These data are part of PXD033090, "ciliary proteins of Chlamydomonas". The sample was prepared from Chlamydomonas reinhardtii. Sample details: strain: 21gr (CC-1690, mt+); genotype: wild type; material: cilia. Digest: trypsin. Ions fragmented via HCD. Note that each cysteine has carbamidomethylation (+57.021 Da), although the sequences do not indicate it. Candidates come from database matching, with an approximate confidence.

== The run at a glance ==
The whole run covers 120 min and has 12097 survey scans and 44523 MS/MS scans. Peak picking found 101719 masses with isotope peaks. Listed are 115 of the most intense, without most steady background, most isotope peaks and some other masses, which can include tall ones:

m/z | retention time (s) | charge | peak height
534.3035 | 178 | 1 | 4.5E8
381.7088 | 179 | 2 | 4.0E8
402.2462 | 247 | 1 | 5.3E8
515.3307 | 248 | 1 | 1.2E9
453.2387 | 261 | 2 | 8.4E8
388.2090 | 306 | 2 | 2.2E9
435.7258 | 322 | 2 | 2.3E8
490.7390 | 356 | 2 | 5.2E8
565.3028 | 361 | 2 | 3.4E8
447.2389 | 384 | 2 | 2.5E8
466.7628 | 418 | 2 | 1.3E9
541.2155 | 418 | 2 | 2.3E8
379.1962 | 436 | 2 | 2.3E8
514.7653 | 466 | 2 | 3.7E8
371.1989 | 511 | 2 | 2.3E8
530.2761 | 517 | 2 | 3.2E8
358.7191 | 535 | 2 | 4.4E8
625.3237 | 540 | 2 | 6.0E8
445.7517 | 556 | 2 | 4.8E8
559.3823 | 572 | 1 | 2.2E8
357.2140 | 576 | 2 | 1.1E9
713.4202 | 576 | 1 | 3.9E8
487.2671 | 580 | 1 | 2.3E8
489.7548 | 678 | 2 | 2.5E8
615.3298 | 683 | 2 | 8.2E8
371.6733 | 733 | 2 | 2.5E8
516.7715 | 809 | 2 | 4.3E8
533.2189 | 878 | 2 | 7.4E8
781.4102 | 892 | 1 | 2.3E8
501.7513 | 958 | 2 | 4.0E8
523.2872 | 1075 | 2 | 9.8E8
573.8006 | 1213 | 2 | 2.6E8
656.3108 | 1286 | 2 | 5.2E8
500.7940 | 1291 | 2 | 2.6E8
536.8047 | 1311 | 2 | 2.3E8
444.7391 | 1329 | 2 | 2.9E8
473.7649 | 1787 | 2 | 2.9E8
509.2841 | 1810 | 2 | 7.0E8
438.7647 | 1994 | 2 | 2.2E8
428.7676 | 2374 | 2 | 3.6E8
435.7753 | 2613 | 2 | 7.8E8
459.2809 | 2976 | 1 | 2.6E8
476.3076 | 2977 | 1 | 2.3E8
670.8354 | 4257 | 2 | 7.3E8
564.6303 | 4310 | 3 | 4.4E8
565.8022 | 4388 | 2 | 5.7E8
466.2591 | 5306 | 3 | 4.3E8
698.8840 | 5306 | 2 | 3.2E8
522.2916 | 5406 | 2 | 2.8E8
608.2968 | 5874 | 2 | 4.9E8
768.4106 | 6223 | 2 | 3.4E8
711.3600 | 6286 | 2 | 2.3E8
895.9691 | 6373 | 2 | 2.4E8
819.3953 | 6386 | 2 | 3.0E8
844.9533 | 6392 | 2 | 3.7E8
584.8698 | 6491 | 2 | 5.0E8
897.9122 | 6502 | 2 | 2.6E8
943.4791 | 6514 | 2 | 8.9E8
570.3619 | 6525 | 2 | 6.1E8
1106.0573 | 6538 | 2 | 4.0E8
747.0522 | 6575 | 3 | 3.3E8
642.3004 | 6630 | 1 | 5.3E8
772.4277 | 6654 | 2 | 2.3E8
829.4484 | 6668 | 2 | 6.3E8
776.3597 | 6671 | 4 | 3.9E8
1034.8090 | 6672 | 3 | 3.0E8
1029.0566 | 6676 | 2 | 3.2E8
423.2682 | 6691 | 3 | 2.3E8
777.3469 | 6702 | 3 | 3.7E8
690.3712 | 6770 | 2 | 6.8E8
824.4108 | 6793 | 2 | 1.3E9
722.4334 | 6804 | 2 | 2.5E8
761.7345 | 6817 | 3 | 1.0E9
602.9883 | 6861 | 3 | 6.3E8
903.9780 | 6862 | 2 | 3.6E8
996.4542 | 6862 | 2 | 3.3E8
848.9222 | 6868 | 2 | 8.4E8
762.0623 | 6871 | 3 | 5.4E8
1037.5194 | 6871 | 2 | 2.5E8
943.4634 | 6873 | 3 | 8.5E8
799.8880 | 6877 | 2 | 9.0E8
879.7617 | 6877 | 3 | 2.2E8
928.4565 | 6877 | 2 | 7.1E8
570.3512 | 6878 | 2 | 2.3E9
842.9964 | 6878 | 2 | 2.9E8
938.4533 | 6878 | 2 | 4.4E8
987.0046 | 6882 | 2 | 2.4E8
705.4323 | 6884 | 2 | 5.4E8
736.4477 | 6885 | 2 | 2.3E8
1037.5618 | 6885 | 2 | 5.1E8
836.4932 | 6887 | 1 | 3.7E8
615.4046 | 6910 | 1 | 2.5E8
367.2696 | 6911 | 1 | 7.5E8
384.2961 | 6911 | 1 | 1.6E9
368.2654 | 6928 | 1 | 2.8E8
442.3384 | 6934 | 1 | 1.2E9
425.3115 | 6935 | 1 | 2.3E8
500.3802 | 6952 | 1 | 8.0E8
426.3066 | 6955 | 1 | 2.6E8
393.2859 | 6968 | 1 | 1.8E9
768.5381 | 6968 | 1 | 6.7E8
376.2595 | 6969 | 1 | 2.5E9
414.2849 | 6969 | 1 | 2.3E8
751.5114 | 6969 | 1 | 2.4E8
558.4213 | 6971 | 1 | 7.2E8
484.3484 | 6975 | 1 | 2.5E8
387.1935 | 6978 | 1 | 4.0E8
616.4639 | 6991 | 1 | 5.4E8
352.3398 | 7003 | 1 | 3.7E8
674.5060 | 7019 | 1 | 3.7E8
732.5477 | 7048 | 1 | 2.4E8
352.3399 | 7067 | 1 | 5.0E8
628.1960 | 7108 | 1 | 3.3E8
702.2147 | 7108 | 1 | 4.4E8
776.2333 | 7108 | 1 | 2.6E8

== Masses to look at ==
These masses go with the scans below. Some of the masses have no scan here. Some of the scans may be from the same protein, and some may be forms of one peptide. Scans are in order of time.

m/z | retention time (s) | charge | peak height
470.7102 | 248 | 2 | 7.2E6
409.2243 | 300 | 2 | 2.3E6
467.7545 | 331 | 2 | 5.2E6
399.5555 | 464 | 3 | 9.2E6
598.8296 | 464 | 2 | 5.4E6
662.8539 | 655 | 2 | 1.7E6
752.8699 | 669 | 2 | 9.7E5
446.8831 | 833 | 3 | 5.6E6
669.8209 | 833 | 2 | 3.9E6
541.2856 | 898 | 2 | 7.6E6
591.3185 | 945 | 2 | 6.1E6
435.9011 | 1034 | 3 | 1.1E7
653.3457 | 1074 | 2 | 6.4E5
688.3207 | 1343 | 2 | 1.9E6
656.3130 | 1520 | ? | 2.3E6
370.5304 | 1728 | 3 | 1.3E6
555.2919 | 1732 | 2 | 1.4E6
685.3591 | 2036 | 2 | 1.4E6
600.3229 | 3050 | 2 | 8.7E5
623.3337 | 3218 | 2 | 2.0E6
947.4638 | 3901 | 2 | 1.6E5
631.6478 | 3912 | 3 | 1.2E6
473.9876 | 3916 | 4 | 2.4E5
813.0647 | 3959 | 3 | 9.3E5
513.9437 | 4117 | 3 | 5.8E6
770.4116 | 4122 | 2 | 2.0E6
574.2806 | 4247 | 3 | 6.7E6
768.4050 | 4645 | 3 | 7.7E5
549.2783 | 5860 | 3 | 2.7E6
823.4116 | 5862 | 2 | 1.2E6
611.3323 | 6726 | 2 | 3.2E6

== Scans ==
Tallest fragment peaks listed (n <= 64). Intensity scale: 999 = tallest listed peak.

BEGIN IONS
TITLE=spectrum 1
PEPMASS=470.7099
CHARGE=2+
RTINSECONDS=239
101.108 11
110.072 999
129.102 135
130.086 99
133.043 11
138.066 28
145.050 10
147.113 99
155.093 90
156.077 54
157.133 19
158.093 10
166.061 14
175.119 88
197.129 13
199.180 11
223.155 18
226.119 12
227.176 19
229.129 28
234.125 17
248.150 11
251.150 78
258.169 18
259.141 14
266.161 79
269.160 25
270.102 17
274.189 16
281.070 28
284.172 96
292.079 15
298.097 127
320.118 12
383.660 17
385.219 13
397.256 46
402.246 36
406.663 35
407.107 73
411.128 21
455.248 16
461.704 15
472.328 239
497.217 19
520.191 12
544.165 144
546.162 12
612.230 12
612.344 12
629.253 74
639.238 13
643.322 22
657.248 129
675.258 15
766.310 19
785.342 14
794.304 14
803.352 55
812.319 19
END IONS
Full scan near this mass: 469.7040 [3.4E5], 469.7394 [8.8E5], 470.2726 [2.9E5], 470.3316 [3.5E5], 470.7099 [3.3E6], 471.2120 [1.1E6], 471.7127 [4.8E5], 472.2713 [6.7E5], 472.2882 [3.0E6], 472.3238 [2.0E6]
Fragment ions:
147.113: y1 +K
284.172: y2 +H
397.256: y3 +L
643.322: y5 +MD
803.352: y6 +C
298.097: b2 +HC
544.165: b4 +MD
657.248: b5 +L
794.304: b6 +H
129.102: y1-H2O
130.086: y1-NH3
266.161: y2-H2O
785.342: y6-H2O
411.128: b3-H2O
639.238: b5-H2O
270.102: a2
629.253: a5
766.310: a6
461.704: parent-H2O^2
223.155: internal-LH-CO
251.150: internal-LH
292.079: internal-CM
407.107: internal-CMD
497.217: internal-MDLH
520.191: internal-CMDL
101.108: Imm-K
110.072: Imm-H
133.043: Imm-C(cam)
Peptide: HCMDLHK - secure
Source protein: Uncharacterized protein (CHLRE_12g484900v5, A0A2K3D1R4)

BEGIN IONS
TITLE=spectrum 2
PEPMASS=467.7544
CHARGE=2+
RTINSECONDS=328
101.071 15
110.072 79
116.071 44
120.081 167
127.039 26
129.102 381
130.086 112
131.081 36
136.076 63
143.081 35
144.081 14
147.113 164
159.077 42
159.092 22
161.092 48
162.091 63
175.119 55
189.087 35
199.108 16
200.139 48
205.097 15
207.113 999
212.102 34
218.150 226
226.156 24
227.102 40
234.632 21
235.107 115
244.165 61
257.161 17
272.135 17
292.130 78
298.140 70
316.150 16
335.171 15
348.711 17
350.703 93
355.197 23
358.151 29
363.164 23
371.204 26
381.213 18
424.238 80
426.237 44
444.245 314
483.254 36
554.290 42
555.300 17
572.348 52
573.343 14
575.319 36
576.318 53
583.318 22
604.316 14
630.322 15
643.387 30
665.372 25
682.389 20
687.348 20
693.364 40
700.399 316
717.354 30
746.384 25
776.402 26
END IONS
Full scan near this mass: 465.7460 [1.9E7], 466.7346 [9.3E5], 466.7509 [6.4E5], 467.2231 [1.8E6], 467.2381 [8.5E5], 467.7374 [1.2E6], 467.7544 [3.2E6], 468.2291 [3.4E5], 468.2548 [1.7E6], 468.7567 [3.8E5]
Fragment ions:
147.113: y1 +K
218.150: y2 +A
444.245: y4 +PE
700.399: y7 +GAK
350.703: y7^2
424.238: y8^2 +F
235.107: b2 +SF
292.130: b3 +G
363.164: b4 +A
717.354: b7 +KPE
129.102: y1-H2O
130.086: y1-NH3
200.139: y2-H2O
426.237: y4-H2O
682.389: y7-H2O
207.113: a2
335.171: a4
199.108: internal-PE-CO
205.097: internal-FG
226.156: internal-KP
227.102: internal-PE
257.161: internal-GAK
298.140: internal-PEA
355.197: internal-KPE
120.081: Imm-F
Peptide: SFGAKPEAK - secure
Source protein: Uncharacterized protein (CHLRE_12g484900v5, A0A2K3D1R4)

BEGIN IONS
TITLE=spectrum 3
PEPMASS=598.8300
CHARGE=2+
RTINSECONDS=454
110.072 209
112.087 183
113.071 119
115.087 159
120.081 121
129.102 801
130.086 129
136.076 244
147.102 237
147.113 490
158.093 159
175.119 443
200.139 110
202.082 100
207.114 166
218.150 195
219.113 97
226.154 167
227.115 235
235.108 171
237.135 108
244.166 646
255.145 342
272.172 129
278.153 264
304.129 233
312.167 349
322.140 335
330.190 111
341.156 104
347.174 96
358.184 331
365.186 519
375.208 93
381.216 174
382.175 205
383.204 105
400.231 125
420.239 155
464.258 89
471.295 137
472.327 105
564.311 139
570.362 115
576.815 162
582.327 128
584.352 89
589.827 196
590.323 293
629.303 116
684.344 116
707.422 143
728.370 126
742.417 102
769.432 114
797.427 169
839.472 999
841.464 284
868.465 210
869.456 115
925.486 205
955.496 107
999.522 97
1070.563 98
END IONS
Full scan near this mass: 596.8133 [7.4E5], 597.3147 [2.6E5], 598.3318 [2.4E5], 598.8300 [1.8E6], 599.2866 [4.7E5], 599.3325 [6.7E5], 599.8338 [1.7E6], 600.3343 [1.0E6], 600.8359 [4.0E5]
Fragment ions:
175.119: y1 +R
272.172: y2 +P
400.231: y4 +AG
584.352: y6 +AI
742.417: y8 +GT
839.472: y9 +P
420.239: y9^2
202.082: b3 +GGS
358.184: b4 +R
684.344: b8
797.427: b9 +I
868.465: b10 +A
925.486: b11 +G
158.093: y1-NH3
255.145: y2-NH3
312.167: y3-NH3
383.204: y4-NH3
341.156: b4-NH3
330.190: a4
769.432: a9
589.827: parent-H2O^2
112.087: Imm-R-NH3
Peptide: GGSRPGTAIAGPR - secure
Source protein: Uncharacterized protein (CHLRE_12g484900v5, A0A2K3D1R4)

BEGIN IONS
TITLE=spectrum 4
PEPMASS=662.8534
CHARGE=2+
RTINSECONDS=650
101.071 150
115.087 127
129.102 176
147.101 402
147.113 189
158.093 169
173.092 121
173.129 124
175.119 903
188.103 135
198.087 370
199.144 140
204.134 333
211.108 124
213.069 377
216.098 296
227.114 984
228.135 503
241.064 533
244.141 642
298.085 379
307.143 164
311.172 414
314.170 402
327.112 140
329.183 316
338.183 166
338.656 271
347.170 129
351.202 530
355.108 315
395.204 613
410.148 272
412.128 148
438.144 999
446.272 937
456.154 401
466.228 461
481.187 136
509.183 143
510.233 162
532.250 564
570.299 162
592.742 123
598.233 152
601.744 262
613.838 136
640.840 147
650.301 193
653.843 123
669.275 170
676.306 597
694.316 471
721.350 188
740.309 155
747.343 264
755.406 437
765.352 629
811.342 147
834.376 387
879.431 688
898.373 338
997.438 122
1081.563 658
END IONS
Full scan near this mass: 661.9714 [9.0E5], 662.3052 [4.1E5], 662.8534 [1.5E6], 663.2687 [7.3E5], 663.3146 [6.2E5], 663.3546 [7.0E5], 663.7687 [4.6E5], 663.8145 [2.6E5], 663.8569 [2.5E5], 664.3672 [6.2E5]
Fragment ions:
175.119: y1 +R
446.272: y4 +VTA
755.406: y7 +PPD
1081.563: y11
244.141: b2 +SR
570.299: b6
879.431: b9 +PPD
158.093: y1-NH3
227.114: b2-NH3
653.843: parent-H2O^2
Peptide: SRPGTAPPDVTAR - favoured
Source protein: Uncharacterized protein (CHLRE_12g484900v5, A0A2K3D1R4), if the peptide is right

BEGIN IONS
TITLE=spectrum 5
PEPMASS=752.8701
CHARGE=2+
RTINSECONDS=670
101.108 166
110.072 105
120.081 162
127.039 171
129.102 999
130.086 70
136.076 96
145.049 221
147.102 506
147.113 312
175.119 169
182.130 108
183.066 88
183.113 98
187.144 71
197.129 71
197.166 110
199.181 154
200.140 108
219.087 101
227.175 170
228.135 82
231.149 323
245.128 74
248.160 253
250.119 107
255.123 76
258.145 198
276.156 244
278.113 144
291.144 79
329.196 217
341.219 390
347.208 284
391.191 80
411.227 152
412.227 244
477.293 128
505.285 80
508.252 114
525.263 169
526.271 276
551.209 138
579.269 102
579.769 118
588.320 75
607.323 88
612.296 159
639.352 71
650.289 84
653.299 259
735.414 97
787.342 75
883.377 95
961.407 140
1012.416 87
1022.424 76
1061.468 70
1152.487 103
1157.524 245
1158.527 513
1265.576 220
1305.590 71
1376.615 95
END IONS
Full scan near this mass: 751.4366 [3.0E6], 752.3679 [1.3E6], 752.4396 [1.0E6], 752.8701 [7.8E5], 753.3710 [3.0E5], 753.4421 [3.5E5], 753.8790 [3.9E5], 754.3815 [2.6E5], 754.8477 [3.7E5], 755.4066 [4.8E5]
Fragment ions:
147.113: y1 +K
276.156: y2 +E
551.209: y4 +CD
650.289: y5 +V
787.342: y6 +H
961.407: y8 +SS
1157.524: y10 +PV
579.269: y10^2
200.140: b2 +KA
347.208: b3 +F
129.102: y1-H2O
130.086: y1-NH3
258.145: y2-H2O
182.130: b2-H2O
183.113: b2-NH3
329.196: b3-H2O
101.108: a1
508.252: internal-PVSSH
607.323: internal-PVSSHV
110.072: Imm-H
120.081: Imm-F
579.769: y10^2+i
1158.527: y10+i
Peptide: KAFPVSSHVCDEK at M+1 - secure
Source protein: Uncharacterized protein (CHLRE_12g484900v5, A0A2K3D1R4)

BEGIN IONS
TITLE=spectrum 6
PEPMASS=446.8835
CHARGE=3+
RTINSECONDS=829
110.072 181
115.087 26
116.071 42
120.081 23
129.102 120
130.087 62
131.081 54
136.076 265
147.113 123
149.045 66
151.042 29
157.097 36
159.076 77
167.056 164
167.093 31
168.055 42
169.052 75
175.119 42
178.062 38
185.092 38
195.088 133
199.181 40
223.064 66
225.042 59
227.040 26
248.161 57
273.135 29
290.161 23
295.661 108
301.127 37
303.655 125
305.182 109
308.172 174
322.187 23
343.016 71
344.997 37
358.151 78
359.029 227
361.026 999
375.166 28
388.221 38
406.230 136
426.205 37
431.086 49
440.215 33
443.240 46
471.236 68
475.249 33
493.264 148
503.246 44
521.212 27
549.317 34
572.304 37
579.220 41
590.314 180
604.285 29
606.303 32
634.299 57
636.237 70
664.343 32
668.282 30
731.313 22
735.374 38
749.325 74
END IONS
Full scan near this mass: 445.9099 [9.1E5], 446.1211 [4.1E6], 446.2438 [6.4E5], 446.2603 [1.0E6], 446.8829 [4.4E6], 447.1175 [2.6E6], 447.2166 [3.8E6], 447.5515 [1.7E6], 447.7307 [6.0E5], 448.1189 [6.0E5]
Fragment ions:
147.113: y1 +K
248.161: y2 +T
305.182: y3 +G
406.230: y4 +T
493.264: y5 +S
590.314: y6 +P
295.661: y6^2
308.172: b3 +LGH
471.236: b4 +Y
634.299: b5 +Y
749.325: b6 +D
375.166: b6^2
129.102: y1-H2O
130.087: y1-NH3
116.071: y2-NH3^2
388.221: y4-H2O
475.249: y5-H2O
572.304: y6-H2O
290.161: b3-H2O
731.313: b6-H2O
443.240: a4
606.303: a5
358.151: internal-GHY
521.212: internal-GHYY
579.220: internal-HYYD
110.072: Imm-H
136.076: Imm-Y
Peptide: LGHYYDPSTGTK - secure
Source protein: Uncharacterized protein (CHLRE_12g484900v5, A0A2K3D1R4)

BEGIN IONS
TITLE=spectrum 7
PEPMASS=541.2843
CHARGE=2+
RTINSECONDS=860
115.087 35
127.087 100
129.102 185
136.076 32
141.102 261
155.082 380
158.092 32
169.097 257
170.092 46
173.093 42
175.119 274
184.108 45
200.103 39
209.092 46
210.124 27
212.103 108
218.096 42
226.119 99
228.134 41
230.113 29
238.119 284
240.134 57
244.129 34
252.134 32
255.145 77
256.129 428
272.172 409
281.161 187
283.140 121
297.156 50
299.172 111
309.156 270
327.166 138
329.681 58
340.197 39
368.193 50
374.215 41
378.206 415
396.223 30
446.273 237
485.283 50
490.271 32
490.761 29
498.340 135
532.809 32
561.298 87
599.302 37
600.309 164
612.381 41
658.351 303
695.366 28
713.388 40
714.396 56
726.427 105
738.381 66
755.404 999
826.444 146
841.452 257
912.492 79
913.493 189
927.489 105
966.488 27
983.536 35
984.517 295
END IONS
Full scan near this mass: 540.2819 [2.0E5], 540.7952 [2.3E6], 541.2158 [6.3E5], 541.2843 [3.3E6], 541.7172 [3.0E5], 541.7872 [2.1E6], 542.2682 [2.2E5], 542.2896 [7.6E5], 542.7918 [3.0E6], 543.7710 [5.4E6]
Fragment ions:
175.119: y1 +R
446.273: y4 +VTA
561.298: y5 +D
658.351: y6 +P
329.681: y6^2
755.404: y7 +P
378.206: y7^2
826.444: y8 +A
927.489: y9 +T
984.517: y10 +G
155.082: b2 +PG
256.129: b3 +T
327.166: b4 +A
158.092: y1-NH3
738.381: y7-NH3
238.119: b3-H2O
309.156: b4-H2O
127.087: a2
228.134: a3
299.172: a4
141.102: internal-AP-CO
169.097: internal-AP
173.093: internal-TA
212.103: internal-GTA-H2O
230.113: internal-GTA
Peptide: PGTAPPDVTAR - secure
Source protein: Uncharacterized protein (CHLRE_12g484900v5, A0A2K3D1R4)

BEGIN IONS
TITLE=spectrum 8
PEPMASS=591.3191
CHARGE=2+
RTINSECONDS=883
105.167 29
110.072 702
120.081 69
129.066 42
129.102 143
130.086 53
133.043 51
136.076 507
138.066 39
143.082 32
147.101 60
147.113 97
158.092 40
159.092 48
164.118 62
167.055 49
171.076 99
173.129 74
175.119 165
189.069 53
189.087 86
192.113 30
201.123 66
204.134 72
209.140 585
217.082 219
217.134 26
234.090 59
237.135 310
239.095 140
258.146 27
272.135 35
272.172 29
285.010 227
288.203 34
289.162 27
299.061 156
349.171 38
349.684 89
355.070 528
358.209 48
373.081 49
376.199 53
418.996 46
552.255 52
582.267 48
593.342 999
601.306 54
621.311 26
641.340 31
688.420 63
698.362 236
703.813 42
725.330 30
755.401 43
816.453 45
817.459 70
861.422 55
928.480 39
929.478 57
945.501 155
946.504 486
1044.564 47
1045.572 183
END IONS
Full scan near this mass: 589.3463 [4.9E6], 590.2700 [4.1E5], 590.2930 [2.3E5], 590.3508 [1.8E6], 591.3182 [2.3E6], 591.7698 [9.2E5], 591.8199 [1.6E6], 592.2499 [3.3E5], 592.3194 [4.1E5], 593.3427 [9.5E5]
Fragment ions:
175.119: y1 +R
289.162: y2 +N
816.453: y7
945.501: y8 +E
1044.564: y9 +V
237.135: b2 +HV
158.092: y1-NH3
272.135: y2-NH3
928.480: y8-NH3
209.140: a2
110.072: Imm-H
Peptide: HVEESVLVNR - secure
Source protein: Uncharacterized protein (CHLRE_12g484900v5, A0A2K3D1R4)

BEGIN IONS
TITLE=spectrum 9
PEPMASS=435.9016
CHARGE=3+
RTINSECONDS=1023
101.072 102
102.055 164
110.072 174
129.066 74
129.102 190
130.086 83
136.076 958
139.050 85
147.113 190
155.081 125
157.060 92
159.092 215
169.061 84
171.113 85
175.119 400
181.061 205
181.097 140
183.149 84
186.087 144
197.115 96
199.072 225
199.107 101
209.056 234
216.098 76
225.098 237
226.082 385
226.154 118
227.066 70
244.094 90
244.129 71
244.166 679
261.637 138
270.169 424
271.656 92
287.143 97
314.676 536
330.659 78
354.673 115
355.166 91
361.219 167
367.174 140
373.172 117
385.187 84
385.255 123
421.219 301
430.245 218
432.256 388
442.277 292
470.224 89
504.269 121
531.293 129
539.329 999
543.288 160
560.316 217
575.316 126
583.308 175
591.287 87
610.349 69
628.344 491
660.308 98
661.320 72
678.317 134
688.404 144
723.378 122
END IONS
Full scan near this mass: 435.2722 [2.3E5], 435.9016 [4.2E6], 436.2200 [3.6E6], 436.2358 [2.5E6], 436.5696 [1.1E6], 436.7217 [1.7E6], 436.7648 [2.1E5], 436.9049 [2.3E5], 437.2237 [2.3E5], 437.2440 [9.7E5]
Fragment ions:
175.119: y1 +R
385.255: y3 +PL
442.277: y4 +G
539.329: y5 +P
270.169: y5^2
225.098: b2 +HS
421.219: b4 +PV
261.637: b5^2 +T
591.287: b6-H2O
678.317: b7-H2O
110.072: Imm-H
Peptide: HSPVTSSAPGPLR - probable
Source protein: Uncharacterized protein (CHLRE_12g484900v5, A0A2K3D1R4)
Probable co-eluting peptide: KDEPIYQASVR (3+), giving b2 244.129, y3 361.219, b3 373.172, y4 432.256, b4 470.224, y5 560.316, b5 583.308, y6 723.378

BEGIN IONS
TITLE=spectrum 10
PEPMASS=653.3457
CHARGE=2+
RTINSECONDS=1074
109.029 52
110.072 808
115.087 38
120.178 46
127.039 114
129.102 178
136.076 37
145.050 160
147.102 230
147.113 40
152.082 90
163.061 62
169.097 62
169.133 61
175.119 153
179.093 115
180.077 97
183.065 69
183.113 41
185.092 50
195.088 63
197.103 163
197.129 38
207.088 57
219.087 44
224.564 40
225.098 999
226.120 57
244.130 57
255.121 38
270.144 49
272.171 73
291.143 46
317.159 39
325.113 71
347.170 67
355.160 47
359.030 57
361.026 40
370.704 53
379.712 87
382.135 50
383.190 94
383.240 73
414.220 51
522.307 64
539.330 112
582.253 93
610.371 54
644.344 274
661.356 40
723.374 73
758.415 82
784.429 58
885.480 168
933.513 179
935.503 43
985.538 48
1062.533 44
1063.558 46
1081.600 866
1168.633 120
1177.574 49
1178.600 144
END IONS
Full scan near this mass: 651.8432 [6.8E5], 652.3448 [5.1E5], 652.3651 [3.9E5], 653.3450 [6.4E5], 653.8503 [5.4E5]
Same neutral mass as scan 9, in a different charge state. Recurring here: scan 9's b2, y1 and y5.
Fragment ions:
175.119: y1 +R
539.330: y5
610.371: y6 +A
784.429: y8 +SS
885.480: y9 +T
1081.600: y11 +PV
1168.633: y12 +S
225.098: b2 +HS
522.307: y5-NH3
207.088: b2-H2O
197.103: a2
644.344: parent-H2O^2
169.097: internal-AP
169.133: internal-PV-CO
185.092: internal-SP
197.129: internal-PV
226.120: internal-APG
110.072: Imm-H
Peptide: HSPVTSSAPGPLR - favoured
Source protein: Uncharacterized protein (CHLRE_12g484900v5, A0A2K3D1R4), if the peptide is right

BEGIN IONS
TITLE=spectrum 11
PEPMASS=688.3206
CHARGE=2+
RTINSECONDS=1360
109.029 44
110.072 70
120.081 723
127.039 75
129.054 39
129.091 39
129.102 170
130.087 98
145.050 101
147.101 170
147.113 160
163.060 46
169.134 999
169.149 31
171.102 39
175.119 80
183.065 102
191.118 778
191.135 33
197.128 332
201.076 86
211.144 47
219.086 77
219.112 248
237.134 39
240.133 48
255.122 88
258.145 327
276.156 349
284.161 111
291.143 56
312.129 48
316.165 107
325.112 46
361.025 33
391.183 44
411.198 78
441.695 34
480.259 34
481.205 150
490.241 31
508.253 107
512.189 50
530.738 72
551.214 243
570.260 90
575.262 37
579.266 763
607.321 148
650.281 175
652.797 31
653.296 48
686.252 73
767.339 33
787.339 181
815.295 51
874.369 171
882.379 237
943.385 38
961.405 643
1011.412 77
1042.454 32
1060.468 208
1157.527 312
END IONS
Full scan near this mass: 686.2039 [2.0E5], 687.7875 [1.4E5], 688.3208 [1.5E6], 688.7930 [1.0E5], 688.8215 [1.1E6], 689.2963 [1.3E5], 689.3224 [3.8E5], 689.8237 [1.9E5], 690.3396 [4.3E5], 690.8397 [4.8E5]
Fragment ions:
147.113: y1 +K
276.156: y2 +E
391.183: y3 +D
551.214: y4 +C
650.281: y5 +V
787.339: y6 +H
874.369: y7 +S
961.405: y8 +S
481.205: y8^2
1060.468: y9 +V
530.738: y9^2
1157.527: y10 +P
579.266: y10^2
652.797: y11^2 +F
219.112: b2 +AF
316.165: b3 +P
129.102: y1-H2O
130.087: y1-NH3
258.145: y2-H2O
943.385: y8-H2O
1042.454: y9-H2O
570.260: y10-H2O^2
191.118: a2
169.134: internal-PV-CO
197.128: internal-PV
237.134: internal-HV
284.161: internal-PVS
312.129: internal-SSH
411.198: internal-VSSH
508.253: internal-PVSSH
512.189: internal-HVCD
607.321: internal-PVSSHV
110.072: Imm-H
120.081: Imm-F
653.296: y11^2+i
Peptide: AFPVSSHVCDEK - secure
Source protein: Uncharacterized protein (CHLRE_12g484900v5, A0A2K3D1R4)

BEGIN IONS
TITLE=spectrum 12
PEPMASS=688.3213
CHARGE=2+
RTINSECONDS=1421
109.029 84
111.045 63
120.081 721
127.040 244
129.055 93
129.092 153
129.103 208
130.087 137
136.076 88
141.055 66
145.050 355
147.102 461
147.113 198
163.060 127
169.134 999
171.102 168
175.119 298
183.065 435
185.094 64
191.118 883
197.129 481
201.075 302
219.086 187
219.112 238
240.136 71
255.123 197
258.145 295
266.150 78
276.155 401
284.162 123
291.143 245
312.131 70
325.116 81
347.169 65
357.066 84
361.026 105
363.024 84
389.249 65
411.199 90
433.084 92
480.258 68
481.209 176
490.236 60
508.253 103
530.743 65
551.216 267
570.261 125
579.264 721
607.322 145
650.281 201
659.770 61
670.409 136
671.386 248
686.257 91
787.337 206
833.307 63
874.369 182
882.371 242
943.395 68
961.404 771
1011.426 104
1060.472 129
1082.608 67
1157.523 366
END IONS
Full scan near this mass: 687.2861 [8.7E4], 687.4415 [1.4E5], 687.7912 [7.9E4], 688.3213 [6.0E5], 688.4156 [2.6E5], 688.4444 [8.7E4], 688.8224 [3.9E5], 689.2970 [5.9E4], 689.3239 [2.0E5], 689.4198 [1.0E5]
The same precursor as scan 11. Recurring here: scan 11's y6, y7, y8, y8^2, y9, y9^2, y10 and y10^2.
Fragment ions:
147.113: y1 +K
276.155: y2 +E
551.216: y4 +CD
650.281: y5 +V
787.337: y6 +H
874.369: y7 +S
961.404: y8 +S
481.209: y8^2
1060.472: y9 +V
530.743: y9^2
1157.523: y10 +P
579.264: y10^2
219.112: b2 +AF
129.103: y1-H2O
130.087: y1-NH3
258.145: y2-H2O
943.395: y8-H2O
570.261: y10-H2O^2
191.118: a2
169.134: internal-PV-CO
197.129: internal-PV
266.150: internal-PVS-H2O
284.162: internal-PVS
312.131: internal-SSH
411.199: internal-VSSH
508.253: internal-PVSSH
607.322: internal-PVSSHV
120.081: Imm-F
Peptide: AFPVSSHVCDEK - secure
Source protein: Uncharacterized protein (CHLRE_12g484900v5, A0A2K3D1R4)

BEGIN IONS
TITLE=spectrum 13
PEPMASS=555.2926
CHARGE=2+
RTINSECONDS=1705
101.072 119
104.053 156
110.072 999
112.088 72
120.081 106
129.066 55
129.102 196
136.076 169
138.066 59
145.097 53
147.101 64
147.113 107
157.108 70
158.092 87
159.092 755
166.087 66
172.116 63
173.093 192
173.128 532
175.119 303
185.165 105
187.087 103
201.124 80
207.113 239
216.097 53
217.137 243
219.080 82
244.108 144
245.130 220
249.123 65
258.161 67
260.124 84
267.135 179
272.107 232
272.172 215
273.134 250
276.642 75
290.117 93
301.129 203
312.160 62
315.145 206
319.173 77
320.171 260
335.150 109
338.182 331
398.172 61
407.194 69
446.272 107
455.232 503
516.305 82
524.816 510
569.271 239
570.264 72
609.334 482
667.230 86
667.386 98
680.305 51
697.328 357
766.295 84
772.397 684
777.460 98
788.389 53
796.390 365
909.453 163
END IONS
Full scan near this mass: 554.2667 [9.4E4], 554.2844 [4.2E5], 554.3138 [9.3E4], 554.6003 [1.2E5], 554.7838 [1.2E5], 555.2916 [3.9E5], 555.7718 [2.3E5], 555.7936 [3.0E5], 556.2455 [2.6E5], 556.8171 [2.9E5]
Fragment ions:
175.119: y1 +R
446.272: y4 +ALS
609.334: y5 +Y
772.397: y6 +Y
909.453: y7 +H
455.232: y7^2
201.124: b2 +SI
338.182: b3 +H
157.108: y1-H2O
158.092: y1-NH3
320.171: b3-H2O
173.128: a2
398.172: internal-YYA
110.072: Imm-H
112.088: Imm-R-NH3
136.076: Imm-Y
Peptide: SIHYYALSR - secure
Source protein: Uncharacterized protein (CHLRE_12g484900v5, A0A2K3D1R4)

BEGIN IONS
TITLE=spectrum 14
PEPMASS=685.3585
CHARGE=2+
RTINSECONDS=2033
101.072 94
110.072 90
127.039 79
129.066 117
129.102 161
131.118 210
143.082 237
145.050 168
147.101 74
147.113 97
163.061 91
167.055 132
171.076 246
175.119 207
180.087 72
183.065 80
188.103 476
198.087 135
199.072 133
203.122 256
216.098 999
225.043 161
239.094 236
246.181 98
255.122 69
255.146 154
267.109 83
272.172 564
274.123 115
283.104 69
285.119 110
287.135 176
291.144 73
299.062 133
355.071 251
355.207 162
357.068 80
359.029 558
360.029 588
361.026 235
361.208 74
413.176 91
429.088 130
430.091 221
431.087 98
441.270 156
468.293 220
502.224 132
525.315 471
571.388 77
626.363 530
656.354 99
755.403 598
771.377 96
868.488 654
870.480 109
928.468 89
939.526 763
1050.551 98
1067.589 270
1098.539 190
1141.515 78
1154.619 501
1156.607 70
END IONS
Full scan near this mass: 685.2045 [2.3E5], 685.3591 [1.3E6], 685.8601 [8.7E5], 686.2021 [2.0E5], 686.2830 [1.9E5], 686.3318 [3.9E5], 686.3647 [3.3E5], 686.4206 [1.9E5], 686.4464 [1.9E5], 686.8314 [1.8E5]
Fragment ions:
175.119: y1 +R
272.172: y2 +P
468.293: y4 +PV
525.315: y5 +G
626.363: y6 +T
755.403: y7 +E
868.488: y8 +L
939.526: y9 +A
1067.589: y10 +Q
1154.619: y11 +S
216.098: b2 +NT
502.224: b5 +SQA
1098.539: b11
255.146: y2-NH3
1050.551: y10-NH3
198.087: b2-H2O
199.072: b2-NH3
285.119: b3-H2O
413.176: b4-H2O
188.103: a2
287.135: internal-SQA
101.072: Imm-Q
Peptide: NTSQALETGPVPR - secure
Source protein: Uncharacterized protein (CHLRE_12g522200v5, A0A2K3D479)

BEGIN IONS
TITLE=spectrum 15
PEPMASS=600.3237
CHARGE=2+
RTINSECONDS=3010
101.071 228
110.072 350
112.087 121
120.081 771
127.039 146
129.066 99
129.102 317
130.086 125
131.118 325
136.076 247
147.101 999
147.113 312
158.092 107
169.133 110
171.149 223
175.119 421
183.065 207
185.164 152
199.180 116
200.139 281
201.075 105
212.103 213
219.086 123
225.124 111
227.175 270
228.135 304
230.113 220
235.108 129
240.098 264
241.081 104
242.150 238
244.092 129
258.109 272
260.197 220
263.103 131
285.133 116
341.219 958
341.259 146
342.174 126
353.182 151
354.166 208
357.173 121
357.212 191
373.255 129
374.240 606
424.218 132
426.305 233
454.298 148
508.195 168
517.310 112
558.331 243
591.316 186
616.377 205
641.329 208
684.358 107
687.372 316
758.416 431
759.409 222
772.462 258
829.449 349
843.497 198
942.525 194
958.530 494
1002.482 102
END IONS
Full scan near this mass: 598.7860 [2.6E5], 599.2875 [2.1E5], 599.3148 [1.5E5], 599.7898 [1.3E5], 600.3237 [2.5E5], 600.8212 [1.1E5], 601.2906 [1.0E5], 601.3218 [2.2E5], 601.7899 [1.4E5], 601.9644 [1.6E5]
Fragment ions:
175.119: y1 +R
558.331: y5
687.372: y6 +E
758.416: y7 +A
829.449: y8 +A
942.525: y9 +L
258.109: b2 +QE
158.092: y1-NH3
240.098: b2-H2O
241.081: b2-NH3
353.182: b3-H2O
354.166: b3-NH3
424.218: b4-H2O
101.071: a1
230.113: a2
591.316: parent-H2O^2
112.087: Imm-R-NH3
Peptide: QELAAEAAQLR - secure
Source protein: Uncharacterized protein (CHLRE_12g522200v5, A0A2K3D479)

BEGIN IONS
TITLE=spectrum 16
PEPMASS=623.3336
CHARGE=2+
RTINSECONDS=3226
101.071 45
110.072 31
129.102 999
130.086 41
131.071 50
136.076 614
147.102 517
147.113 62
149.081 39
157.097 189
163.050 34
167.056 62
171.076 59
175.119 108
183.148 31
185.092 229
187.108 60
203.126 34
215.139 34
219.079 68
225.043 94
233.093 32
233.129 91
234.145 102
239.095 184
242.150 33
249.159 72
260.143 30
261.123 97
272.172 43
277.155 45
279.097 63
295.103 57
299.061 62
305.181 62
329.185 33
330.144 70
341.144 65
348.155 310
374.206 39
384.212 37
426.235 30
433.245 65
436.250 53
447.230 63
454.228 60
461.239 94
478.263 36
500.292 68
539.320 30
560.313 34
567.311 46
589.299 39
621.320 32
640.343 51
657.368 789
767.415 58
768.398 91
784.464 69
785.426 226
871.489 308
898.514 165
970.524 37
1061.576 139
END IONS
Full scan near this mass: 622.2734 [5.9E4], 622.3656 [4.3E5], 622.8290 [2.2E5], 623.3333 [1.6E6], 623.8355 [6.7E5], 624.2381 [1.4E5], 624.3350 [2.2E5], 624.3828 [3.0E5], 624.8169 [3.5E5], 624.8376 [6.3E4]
Fragment ions:
175.119: y1 +R
447.230: y4 +SGQ
560.313: y5 +L
657.368: y6 +P
329.185: y6^2
785.426: y7 +Q
898.514: y8 +L
1061.576: y9 +Y
185.092: b2 +SP
348.155: b3 +Y
461.239: b4 +L
589.299: b5 +Q
640.343: y6-NH3
767.415: y7-H2O
768.398: y7-NH3
384.212: y7-H2O^2
330.144: b3-H2O
157.097: a2
433.245: a4
233.129: internal-PY-CO
242.150: internal-LQ
249.159: internal-YL-CO
261.123: internal-PY
277.155: internal-YL
374.206: internal-PYL
426.235: internal-QPLS
101.071: Imm-Q
136.076: Imm-Y
Peptide: SPYLQPLSGQR - secure
Source protein: Uncharacterized protein (CHLRE_12g484900v5, A0A2K3D1R4)

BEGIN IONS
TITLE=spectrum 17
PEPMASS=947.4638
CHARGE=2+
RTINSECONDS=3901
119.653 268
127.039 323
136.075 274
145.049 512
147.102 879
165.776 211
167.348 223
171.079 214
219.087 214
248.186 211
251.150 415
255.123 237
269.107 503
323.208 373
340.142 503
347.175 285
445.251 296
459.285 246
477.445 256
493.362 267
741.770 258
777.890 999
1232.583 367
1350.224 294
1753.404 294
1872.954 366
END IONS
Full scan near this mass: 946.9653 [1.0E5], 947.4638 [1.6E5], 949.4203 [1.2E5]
Fragment ions: no assignments
Peptide: no peptide assigned

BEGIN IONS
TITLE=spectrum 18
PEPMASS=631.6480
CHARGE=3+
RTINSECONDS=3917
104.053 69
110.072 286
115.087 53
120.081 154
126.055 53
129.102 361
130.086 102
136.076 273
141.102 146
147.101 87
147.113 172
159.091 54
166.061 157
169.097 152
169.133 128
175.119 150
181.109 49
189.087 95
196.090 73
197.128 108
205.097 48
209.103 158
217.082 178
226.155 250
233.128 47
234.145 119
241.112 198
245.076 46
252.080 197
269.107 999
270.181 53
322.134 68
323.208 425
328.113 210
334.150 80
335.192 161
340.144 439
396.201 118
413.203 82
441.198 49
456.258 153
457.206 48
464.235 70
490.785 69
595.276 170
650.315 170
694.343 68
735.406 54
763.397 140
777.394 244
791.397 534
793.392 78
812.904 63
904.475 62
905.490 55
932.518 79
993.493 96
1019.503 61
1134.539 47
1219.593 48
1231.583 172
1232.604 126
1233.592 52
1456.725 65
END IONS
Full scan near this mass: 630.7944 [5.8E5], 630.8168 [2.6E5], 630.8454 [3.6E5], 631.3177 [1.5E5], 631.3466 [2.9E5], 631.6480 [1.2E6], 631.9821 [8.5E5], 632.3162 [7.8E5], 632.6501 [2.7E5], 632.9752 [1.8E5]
Fragment ions:
147.113: y1 +K
234.145: y2 +S
335.192: y3 +T
464.235: y4 +E
595.276: y5 +M
694.343: y6 +V
791.397: y7 +P
396.201: y7^2
904.475: y8 +I
1019.503: y9 +D
1134.539: y10 +D
1231.583: y11 +P
1456.725: y13 +PK
777.394: y14^2 +P
269.107: b2 +MH
340.144: b3 +A
129.102: y1-H2O
130.086: y1-NH3
322.134: b3-H2O
241.112: a2
141.102: internal-AP-CO
169.097: internal-AP
169.133: internal-PV-CO
181.109: internal-HA-CO
189.087: internal-TS
197.128: internal-PV
209.103: internal-HA
226.155: internal-PK
323.208: internal-PPK
328.113: internal-PDD
441.198: internal-PDDI
650.315: internal-PPKPDD
104.053: Imm-M
110.072: Imm-H
Peptide: MHAPPKPDDIPVMETSK - secure
Source protein: NAD(P)H dehydrogenase (quinone) (CHLRE_10g456000v5, A8I0H0)

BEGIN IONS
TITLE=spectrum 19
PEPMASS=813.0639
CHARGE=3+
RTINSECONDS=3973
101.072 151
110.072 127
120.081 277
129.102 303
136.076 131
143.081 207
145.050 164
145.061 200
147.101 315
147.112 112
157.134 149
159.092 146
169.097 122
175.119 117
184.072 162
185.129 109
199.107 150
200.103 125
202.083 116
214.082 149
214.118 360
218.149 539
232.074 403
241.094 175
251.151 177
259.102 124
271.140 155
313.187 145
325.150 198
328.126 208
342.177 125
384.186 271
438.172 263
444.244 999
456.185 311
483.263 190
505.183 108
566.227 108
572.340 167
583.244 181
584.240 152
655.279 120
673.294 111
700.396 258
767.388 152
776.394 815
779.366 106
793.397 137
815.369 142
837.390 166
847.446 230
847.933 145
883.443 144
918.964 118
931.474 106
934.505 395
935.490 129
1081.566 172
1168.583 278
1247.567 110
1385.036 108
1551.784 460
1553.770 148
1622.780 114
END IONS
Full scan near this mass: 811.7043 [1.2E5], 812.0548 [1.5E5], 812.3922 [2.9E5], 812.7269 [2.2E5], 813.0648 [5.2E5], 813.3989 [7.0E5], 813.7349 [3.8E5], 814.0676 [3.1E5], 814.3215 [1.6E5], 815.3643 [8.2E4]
Compared with scan 2, the neutral mass is about 1502.68 Da heavier. Recurring here: that scan's y1, y2, y4 and y7.
Fragment ions:
147.112: y1 +K
218.149: y2 +A
444.244: y4 +PE
572.340: y5 +K
700.396: y7 +GA
934.505: y9 +SF
1081.566: y10 +F
1168.583: y11 +S
1551.784: y15
776.394: y15^2
847.446: y17^2 +AA
202.083: b3 +GGS
259.102: b4 +G
673.294: b9
815.369: b11 +AA
129.102: y1-H2O
313.187: y6-H2O^2
767.388: y15-H2O^2
184.072: b3-H2O
241.094: b4-H2O
328.126: b5-H2O
456.185: b7-H2O
584.240: b8-H2O
655.279: b9-H2O
143.081: internal-AA
145.061: internal-GS
169.097: internal-AP
199.107: internal-PT
200.103: internal-AQ
214.118: internal-AAA
271.140: internal-AQA
342.177: internal-AQAA
384.186: internal-PTGQ
101.072: Imm-Q
120.081: Imm-F
Peptide: GGSGSGAQAAAAPTGQSFSFGAKPEAK - secure
Source protein: Uncharacterized protein (CHLRE_12g484900v5, A0A2K3D1R4)

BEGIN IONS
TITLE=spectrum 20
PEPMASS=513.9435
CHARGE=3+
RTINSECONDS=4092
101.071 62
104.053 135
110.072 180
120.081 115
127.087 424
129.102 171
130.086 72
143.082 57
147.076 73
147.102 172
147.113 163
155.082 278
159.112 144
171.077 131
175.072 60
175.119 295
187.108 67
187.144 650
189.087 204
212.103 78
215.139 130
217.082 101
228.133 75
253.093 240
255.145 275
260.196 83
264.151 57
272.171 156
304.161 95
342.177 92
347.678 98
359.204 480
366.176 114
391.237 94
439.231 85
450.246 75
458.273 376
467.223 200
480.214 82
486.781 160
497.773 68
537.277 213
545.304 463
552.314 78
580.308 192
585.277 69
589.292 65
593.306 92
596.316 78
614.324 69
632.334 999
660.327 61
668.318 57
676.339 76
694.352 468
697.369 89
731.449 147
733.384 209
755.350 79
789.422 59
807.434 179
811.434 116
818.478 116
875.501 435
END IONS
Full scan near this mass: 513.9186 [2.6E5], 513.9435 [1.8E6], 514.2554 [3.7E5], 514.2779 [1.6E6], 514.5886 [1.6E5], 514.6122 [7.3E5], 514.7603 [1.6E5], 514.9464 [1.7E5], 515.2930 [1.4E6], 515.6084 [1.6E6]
Fragment ions:
175.119: y1 +R
272.171: y2 +P
359.204: y3 +S
458.273: y4 +V
545.304: y5 +S
632.334: y6 +S
733.384: y7 +T
215.139: b2 +TL
467.223: b4 +DH
580.308: b5 +I
694.352: b6 +N
347.678: b6^2
807.434: b7 +L
255.145: y2-NH3
342.177: y3-NH3
264.151: y5-H2O^2
614.324: y6-H2O
676.339: b6-H2O
789.422: b7-H2O
187.144: a2
439.231: a4
552.314: a5
147.076: internal-SS-CO
159.112: internal-SV-CO
171.077: internal-TS-H2O
175.072: internal-SS
187.108: internal-SV
189.087: internal-TS
228.133: internal-IN
253.093: internal-DH
366.176: internal-LDH
110.072: Imm-H
Peptide: TLDHINLTSSVSPR - secure
Source protein: Uncharacterized protein (CHLRE_12g484900v5, A0A2K3D1R4)

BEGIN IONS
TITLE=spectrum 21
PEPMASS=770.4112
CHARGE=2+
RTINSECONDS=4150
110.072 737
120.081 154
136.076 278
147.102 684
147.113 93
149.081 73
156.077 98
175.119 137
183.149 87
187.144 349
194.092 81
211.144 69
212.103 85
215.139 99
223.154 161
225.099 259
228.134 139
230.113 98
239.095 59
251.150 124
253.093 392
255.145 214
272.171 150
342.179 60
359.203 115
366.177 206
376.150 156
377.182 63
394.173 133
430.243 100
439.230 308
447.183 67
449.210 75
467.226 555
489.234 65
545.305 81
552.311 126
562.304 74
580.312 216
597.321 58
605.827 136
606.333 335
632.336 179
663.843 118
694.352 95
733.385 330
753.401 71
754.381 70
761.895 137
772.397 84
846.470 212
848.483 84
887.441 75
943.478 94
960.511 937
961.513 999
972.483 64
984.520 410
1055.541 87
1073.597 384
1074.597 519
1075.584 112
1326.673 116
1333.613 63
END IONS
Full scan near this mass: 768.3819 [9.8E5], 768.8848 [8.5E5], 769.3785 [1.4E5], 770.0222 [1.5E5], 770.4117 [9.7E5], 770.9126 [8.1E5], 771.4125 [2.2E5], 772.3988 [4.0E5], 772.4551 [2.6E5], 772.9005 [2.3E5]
Same neutral mass as scan 20, in a different charge state. Recurring here: scan 20's b5, b6, y1, y2, y3, y5, y6 and y7.
Fragment ions:
175.119: y1 +R
272.171: y2 +P
359.203: y3 +S
545.305: y5 +SV
632.336: y6 +S
733.385: y7 +T
846.470: y8 +L
960.511: y9 +N
1073.597: y10 +I
605.827: y11^2 +H
215.139: b2 +TL
467.226: b4 +DH
580.312: b5 +I
694.352: b6 +N
255.145: y2-NH3
342.179: y3-NH3
943.478: y9-NH3
597.321: y11-NH3^2
449.210: b4-H2O
562.304: b5-H2O
187.144: a2
439.230: a4
552.311: a5
761.895: parent-NH3^2
223.154: internal-HI-CO
225.099: internal-DH-CO
228.134: internal-IN
251.150: internal-HI
253.093: internal-DH
366.177: internal-LDH
110.072: Imm-H
961.513: y9+i
Peptide: TLDHINLTSSVSPR - secure
Source protein: Uncharacterized protein (CHLRE_12g484900v5, A0A2K3D1R4)

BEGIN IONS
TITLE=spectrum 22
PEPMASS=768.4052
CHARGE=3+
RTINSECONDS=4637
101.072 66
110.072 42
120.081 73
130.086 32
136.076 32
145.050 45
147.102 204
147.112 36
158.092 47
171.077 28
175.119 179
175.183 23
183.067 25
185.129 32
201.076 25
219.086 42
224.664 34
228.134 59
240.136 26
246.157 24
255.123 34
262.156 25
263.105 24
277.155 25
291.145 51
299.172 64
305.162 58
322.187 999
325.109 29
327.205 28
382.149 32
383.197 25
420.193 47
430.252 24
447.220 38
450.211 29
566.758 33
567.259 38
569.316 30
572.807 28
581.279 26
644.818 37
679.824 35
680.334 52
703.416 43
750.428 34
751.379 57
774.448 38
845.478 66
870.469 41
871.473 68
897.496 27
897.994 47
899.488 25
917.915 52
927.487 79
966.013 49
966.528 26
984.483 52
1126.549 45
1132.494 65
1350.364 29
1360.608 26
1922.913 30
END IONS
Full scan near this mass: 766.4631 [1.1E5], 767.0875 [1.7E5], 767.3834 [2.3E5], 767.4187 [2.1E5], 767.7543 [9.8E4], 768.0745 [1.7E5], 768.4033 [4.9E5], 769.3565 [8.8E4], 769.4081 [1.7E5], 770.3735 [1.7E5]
Fragment ions:
175.119: y1 +R
262.156: y2 +S
703.416: y6
774.448: y7 +A
845.478: y8 +A
897.496: y19^2
966.013: y20^2 +H
255.123: b5^2
679.824: b15^2
158.092: y1-NH3
101.072: Imm-Q
110.072: Imm-H
897.994: y19^2+i
Peptide: AATQHGPRPGADGAAVAASQLLSR at M+1 - favoured or AATQ[+0.9840]HGPRPGADGAAVAASQLLSR - outside chance
Source protein: Uncharacterized protein (CHLRE_12g522200v5, A0A2K3D479)

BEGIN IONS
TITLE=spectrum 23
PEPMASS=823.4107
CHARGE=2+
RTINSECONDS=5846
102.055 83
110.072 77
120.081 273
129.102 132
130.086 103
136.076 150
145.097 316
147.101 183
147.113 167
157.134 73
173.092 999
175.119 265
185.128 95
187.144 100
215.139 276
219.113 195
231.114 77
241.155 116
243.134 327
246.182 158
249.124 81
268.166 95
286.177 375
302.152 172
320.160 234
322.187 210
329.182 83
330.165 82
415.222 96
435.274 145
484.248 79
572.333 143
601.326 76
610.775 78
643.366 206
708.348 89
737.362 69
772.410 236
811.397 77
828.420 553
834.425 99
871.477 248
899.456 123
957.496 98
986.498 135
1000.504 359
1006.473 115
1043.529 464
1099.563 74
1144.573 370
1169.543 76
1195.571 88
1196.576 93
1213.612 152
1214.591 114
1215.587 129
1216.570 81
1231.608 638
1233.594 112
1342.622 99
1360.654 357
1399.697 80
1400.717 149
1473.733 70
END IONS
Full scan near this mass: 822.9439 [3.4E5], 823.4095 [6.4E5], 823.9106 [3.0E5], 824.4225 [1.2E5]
Fragment ions:
175.119: y1 +R
322.187: y2 +F
435.274: y3 +L
572.333: y4 +H
643.366: y5 +A
772.410: y6 +E
871.477: y7 +V
986.498: y8 +D
1043.529: y9 +G
1144.573: y10 +T
1231.608: y11 +S
1360.654: y12 +E
1473.733: y13 +L
737.362: y13^2
173.092: b2 +TA
286.177: b3 +L
415.222: b4 +E
1213.612: y11-H2O
1214.591: y11-NH3
1342.622: y12-H2O
268.166: b3-H2O
484.248: b5-H2O
145.097: a2
157.134: internal-AL-CO
185.128: internal-AL
215.139: internal-LE-CO
243.134: internal-LE
330.165: internal-LES
102.055: Imm-E
110.072: Imm-H
120.081: Imm-F
1215.587: y11-NH3+i
Peptide: TALESTGDVEAHLFR - secure
Source protein: NAD(P)H dehydrogenase (quinone) (CHLRE_10g456000v5, A8I0H0)

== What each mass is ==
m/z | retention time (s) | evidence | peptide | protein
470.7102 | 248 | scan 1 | HCMDLHK | Uncharacterized protein (A0A2K3D1R4)
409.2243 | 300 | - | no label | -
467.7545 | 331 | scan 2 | SFGAKPEAK | Uncharacterized protein (A0A2K3D1R4)
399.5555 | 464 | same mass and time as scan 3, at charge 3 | GGSRPGTAIAGPR | Uncharacterized protein (A0A2K3D1R4)
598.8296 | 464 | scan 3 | GGSRPGTAIAGPR | Uncharacterized protein (A0A2K3D1R4)
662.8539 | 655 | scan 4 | SRPGTAPPDVTAR (uncertain) | Uncharacterized protein (A0A2K3D1R4), if the peptide is right
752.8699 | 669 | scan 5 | KAFPVSSHVCDEK at M+1 | Uncharacterized protein (A0A2K3D1R4)
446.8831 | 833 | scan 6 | LGHYYDPSTGTK | Uncharacterized protein (A0A2K3D1R4)
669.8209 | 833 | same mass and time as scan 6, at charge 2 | LGHYYDPSTGTK | Uncharacterized protein (A0A2K3D1R4)
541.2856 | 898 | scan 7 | PGTAPPDVTAR | Uncharacterized protein (A0A2K3D1R4)
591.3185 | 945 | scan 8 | HVEESVLVNR | Uncharacterized protein (A0A2K3D1R4)
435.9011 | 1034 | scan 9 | HSPVTSSAPGPLR | Uncharacterized protein (A0A2K3D1R4)
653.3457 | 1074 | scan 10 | HSPVTSSAPGPLR (uncertain) | Uncharacterized protein (A0A2K3D1R4), if the peptide is right
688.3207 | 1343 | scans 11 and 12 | AFPVSSHVCDEK | Uncharacterized protein (A0A2K3D1R4)
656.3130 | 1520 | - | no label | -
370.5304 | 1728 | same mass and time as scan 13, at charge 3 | SIHYYALSR | Uncharacterized protein (A0A2K3D1R4)
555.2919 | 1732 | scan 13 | SIHYYALSR | Uncharacterized protein (A0A2K3D1R4)
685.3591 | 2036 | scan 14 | NTSQALETGPVPR | Uncharacterized protein (A0A2K3D479)
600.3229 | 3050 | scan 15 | QELAAEAAQLR | Uncharacterized protein (A0A2K3D479)
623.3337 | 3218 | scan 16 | SPYLQPLSGQR | Uncharacterized protein (A0A2K3D1R4)
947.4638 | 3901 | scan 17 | no label | -
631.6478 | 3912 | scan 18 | MHAPPKPDDIPVMETSK | NAD(P)H dehydrogenase (quinone) (A8I0H0)
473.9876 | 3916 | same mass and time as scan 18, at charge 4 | MHAPPKPDDIPVMETSK | NAD(P)H dehydrogenase (quinone) (A8I0H0)
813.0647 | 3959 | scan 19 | GGSGSGAQAAAAPTGQSFSFGAKPEAK | Uncharacterized protein (A0A2K3D1R4)
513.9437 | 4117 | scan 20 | TLDHINLTSSVSPR | Uncharacterized protein (A0A2K3D1R4)
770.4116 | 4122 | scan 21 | TLDHINLTSSVSPR | Uncharacterized protein (A0A2K3D1R4)
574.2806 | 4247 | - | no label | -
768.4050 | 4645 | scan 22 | AATQHGPRPGADGAAVAASQLLSR at M+1 (uncertain) | Uncharacterized protein (A0A2K3D479)
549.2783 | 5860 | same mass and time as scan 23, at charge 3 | TALESTGDVEAHLFR | NAD(P)H dehydrogenase (quinone) (A8I0H0)
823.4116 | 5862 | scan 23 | TALESTGDVEAHLFR | NAD(P)H dehydrogenase (quinone) (A8I0H0)
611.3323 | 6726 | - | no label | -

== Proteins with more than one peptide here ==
- Scans 1, 2, 3, 5, 6, 7, 8, 9, 11, 12, 13, 16, 19, 20 and 21: 13 peptides of Uncharacterized protein (CHLRE_12g484900v5, A0A2K3D1R4). These scans cover residues 7-19, 23-29, 103-148, 181-190, 215-225, 235-247, 273-285 and 323-349 of its 547 residues. Scans 4 and 10 may belong here too.
- Scans 14, 15 and 22: 3 peptides of Uncharacterized protein (CHLRE_12g522200v5, A0A2K3D479). These scans cover residues 631-641, 860-872 and 1215-1238 of its 1345 residues.
- Scans 18 and 23: 2 peptides of NAD(P)H dehydrogenase (quinone) (CHLRE_10g456000v5, A8I0H0). These scans cover residues 101-115 and 128-144 of its 279 residues.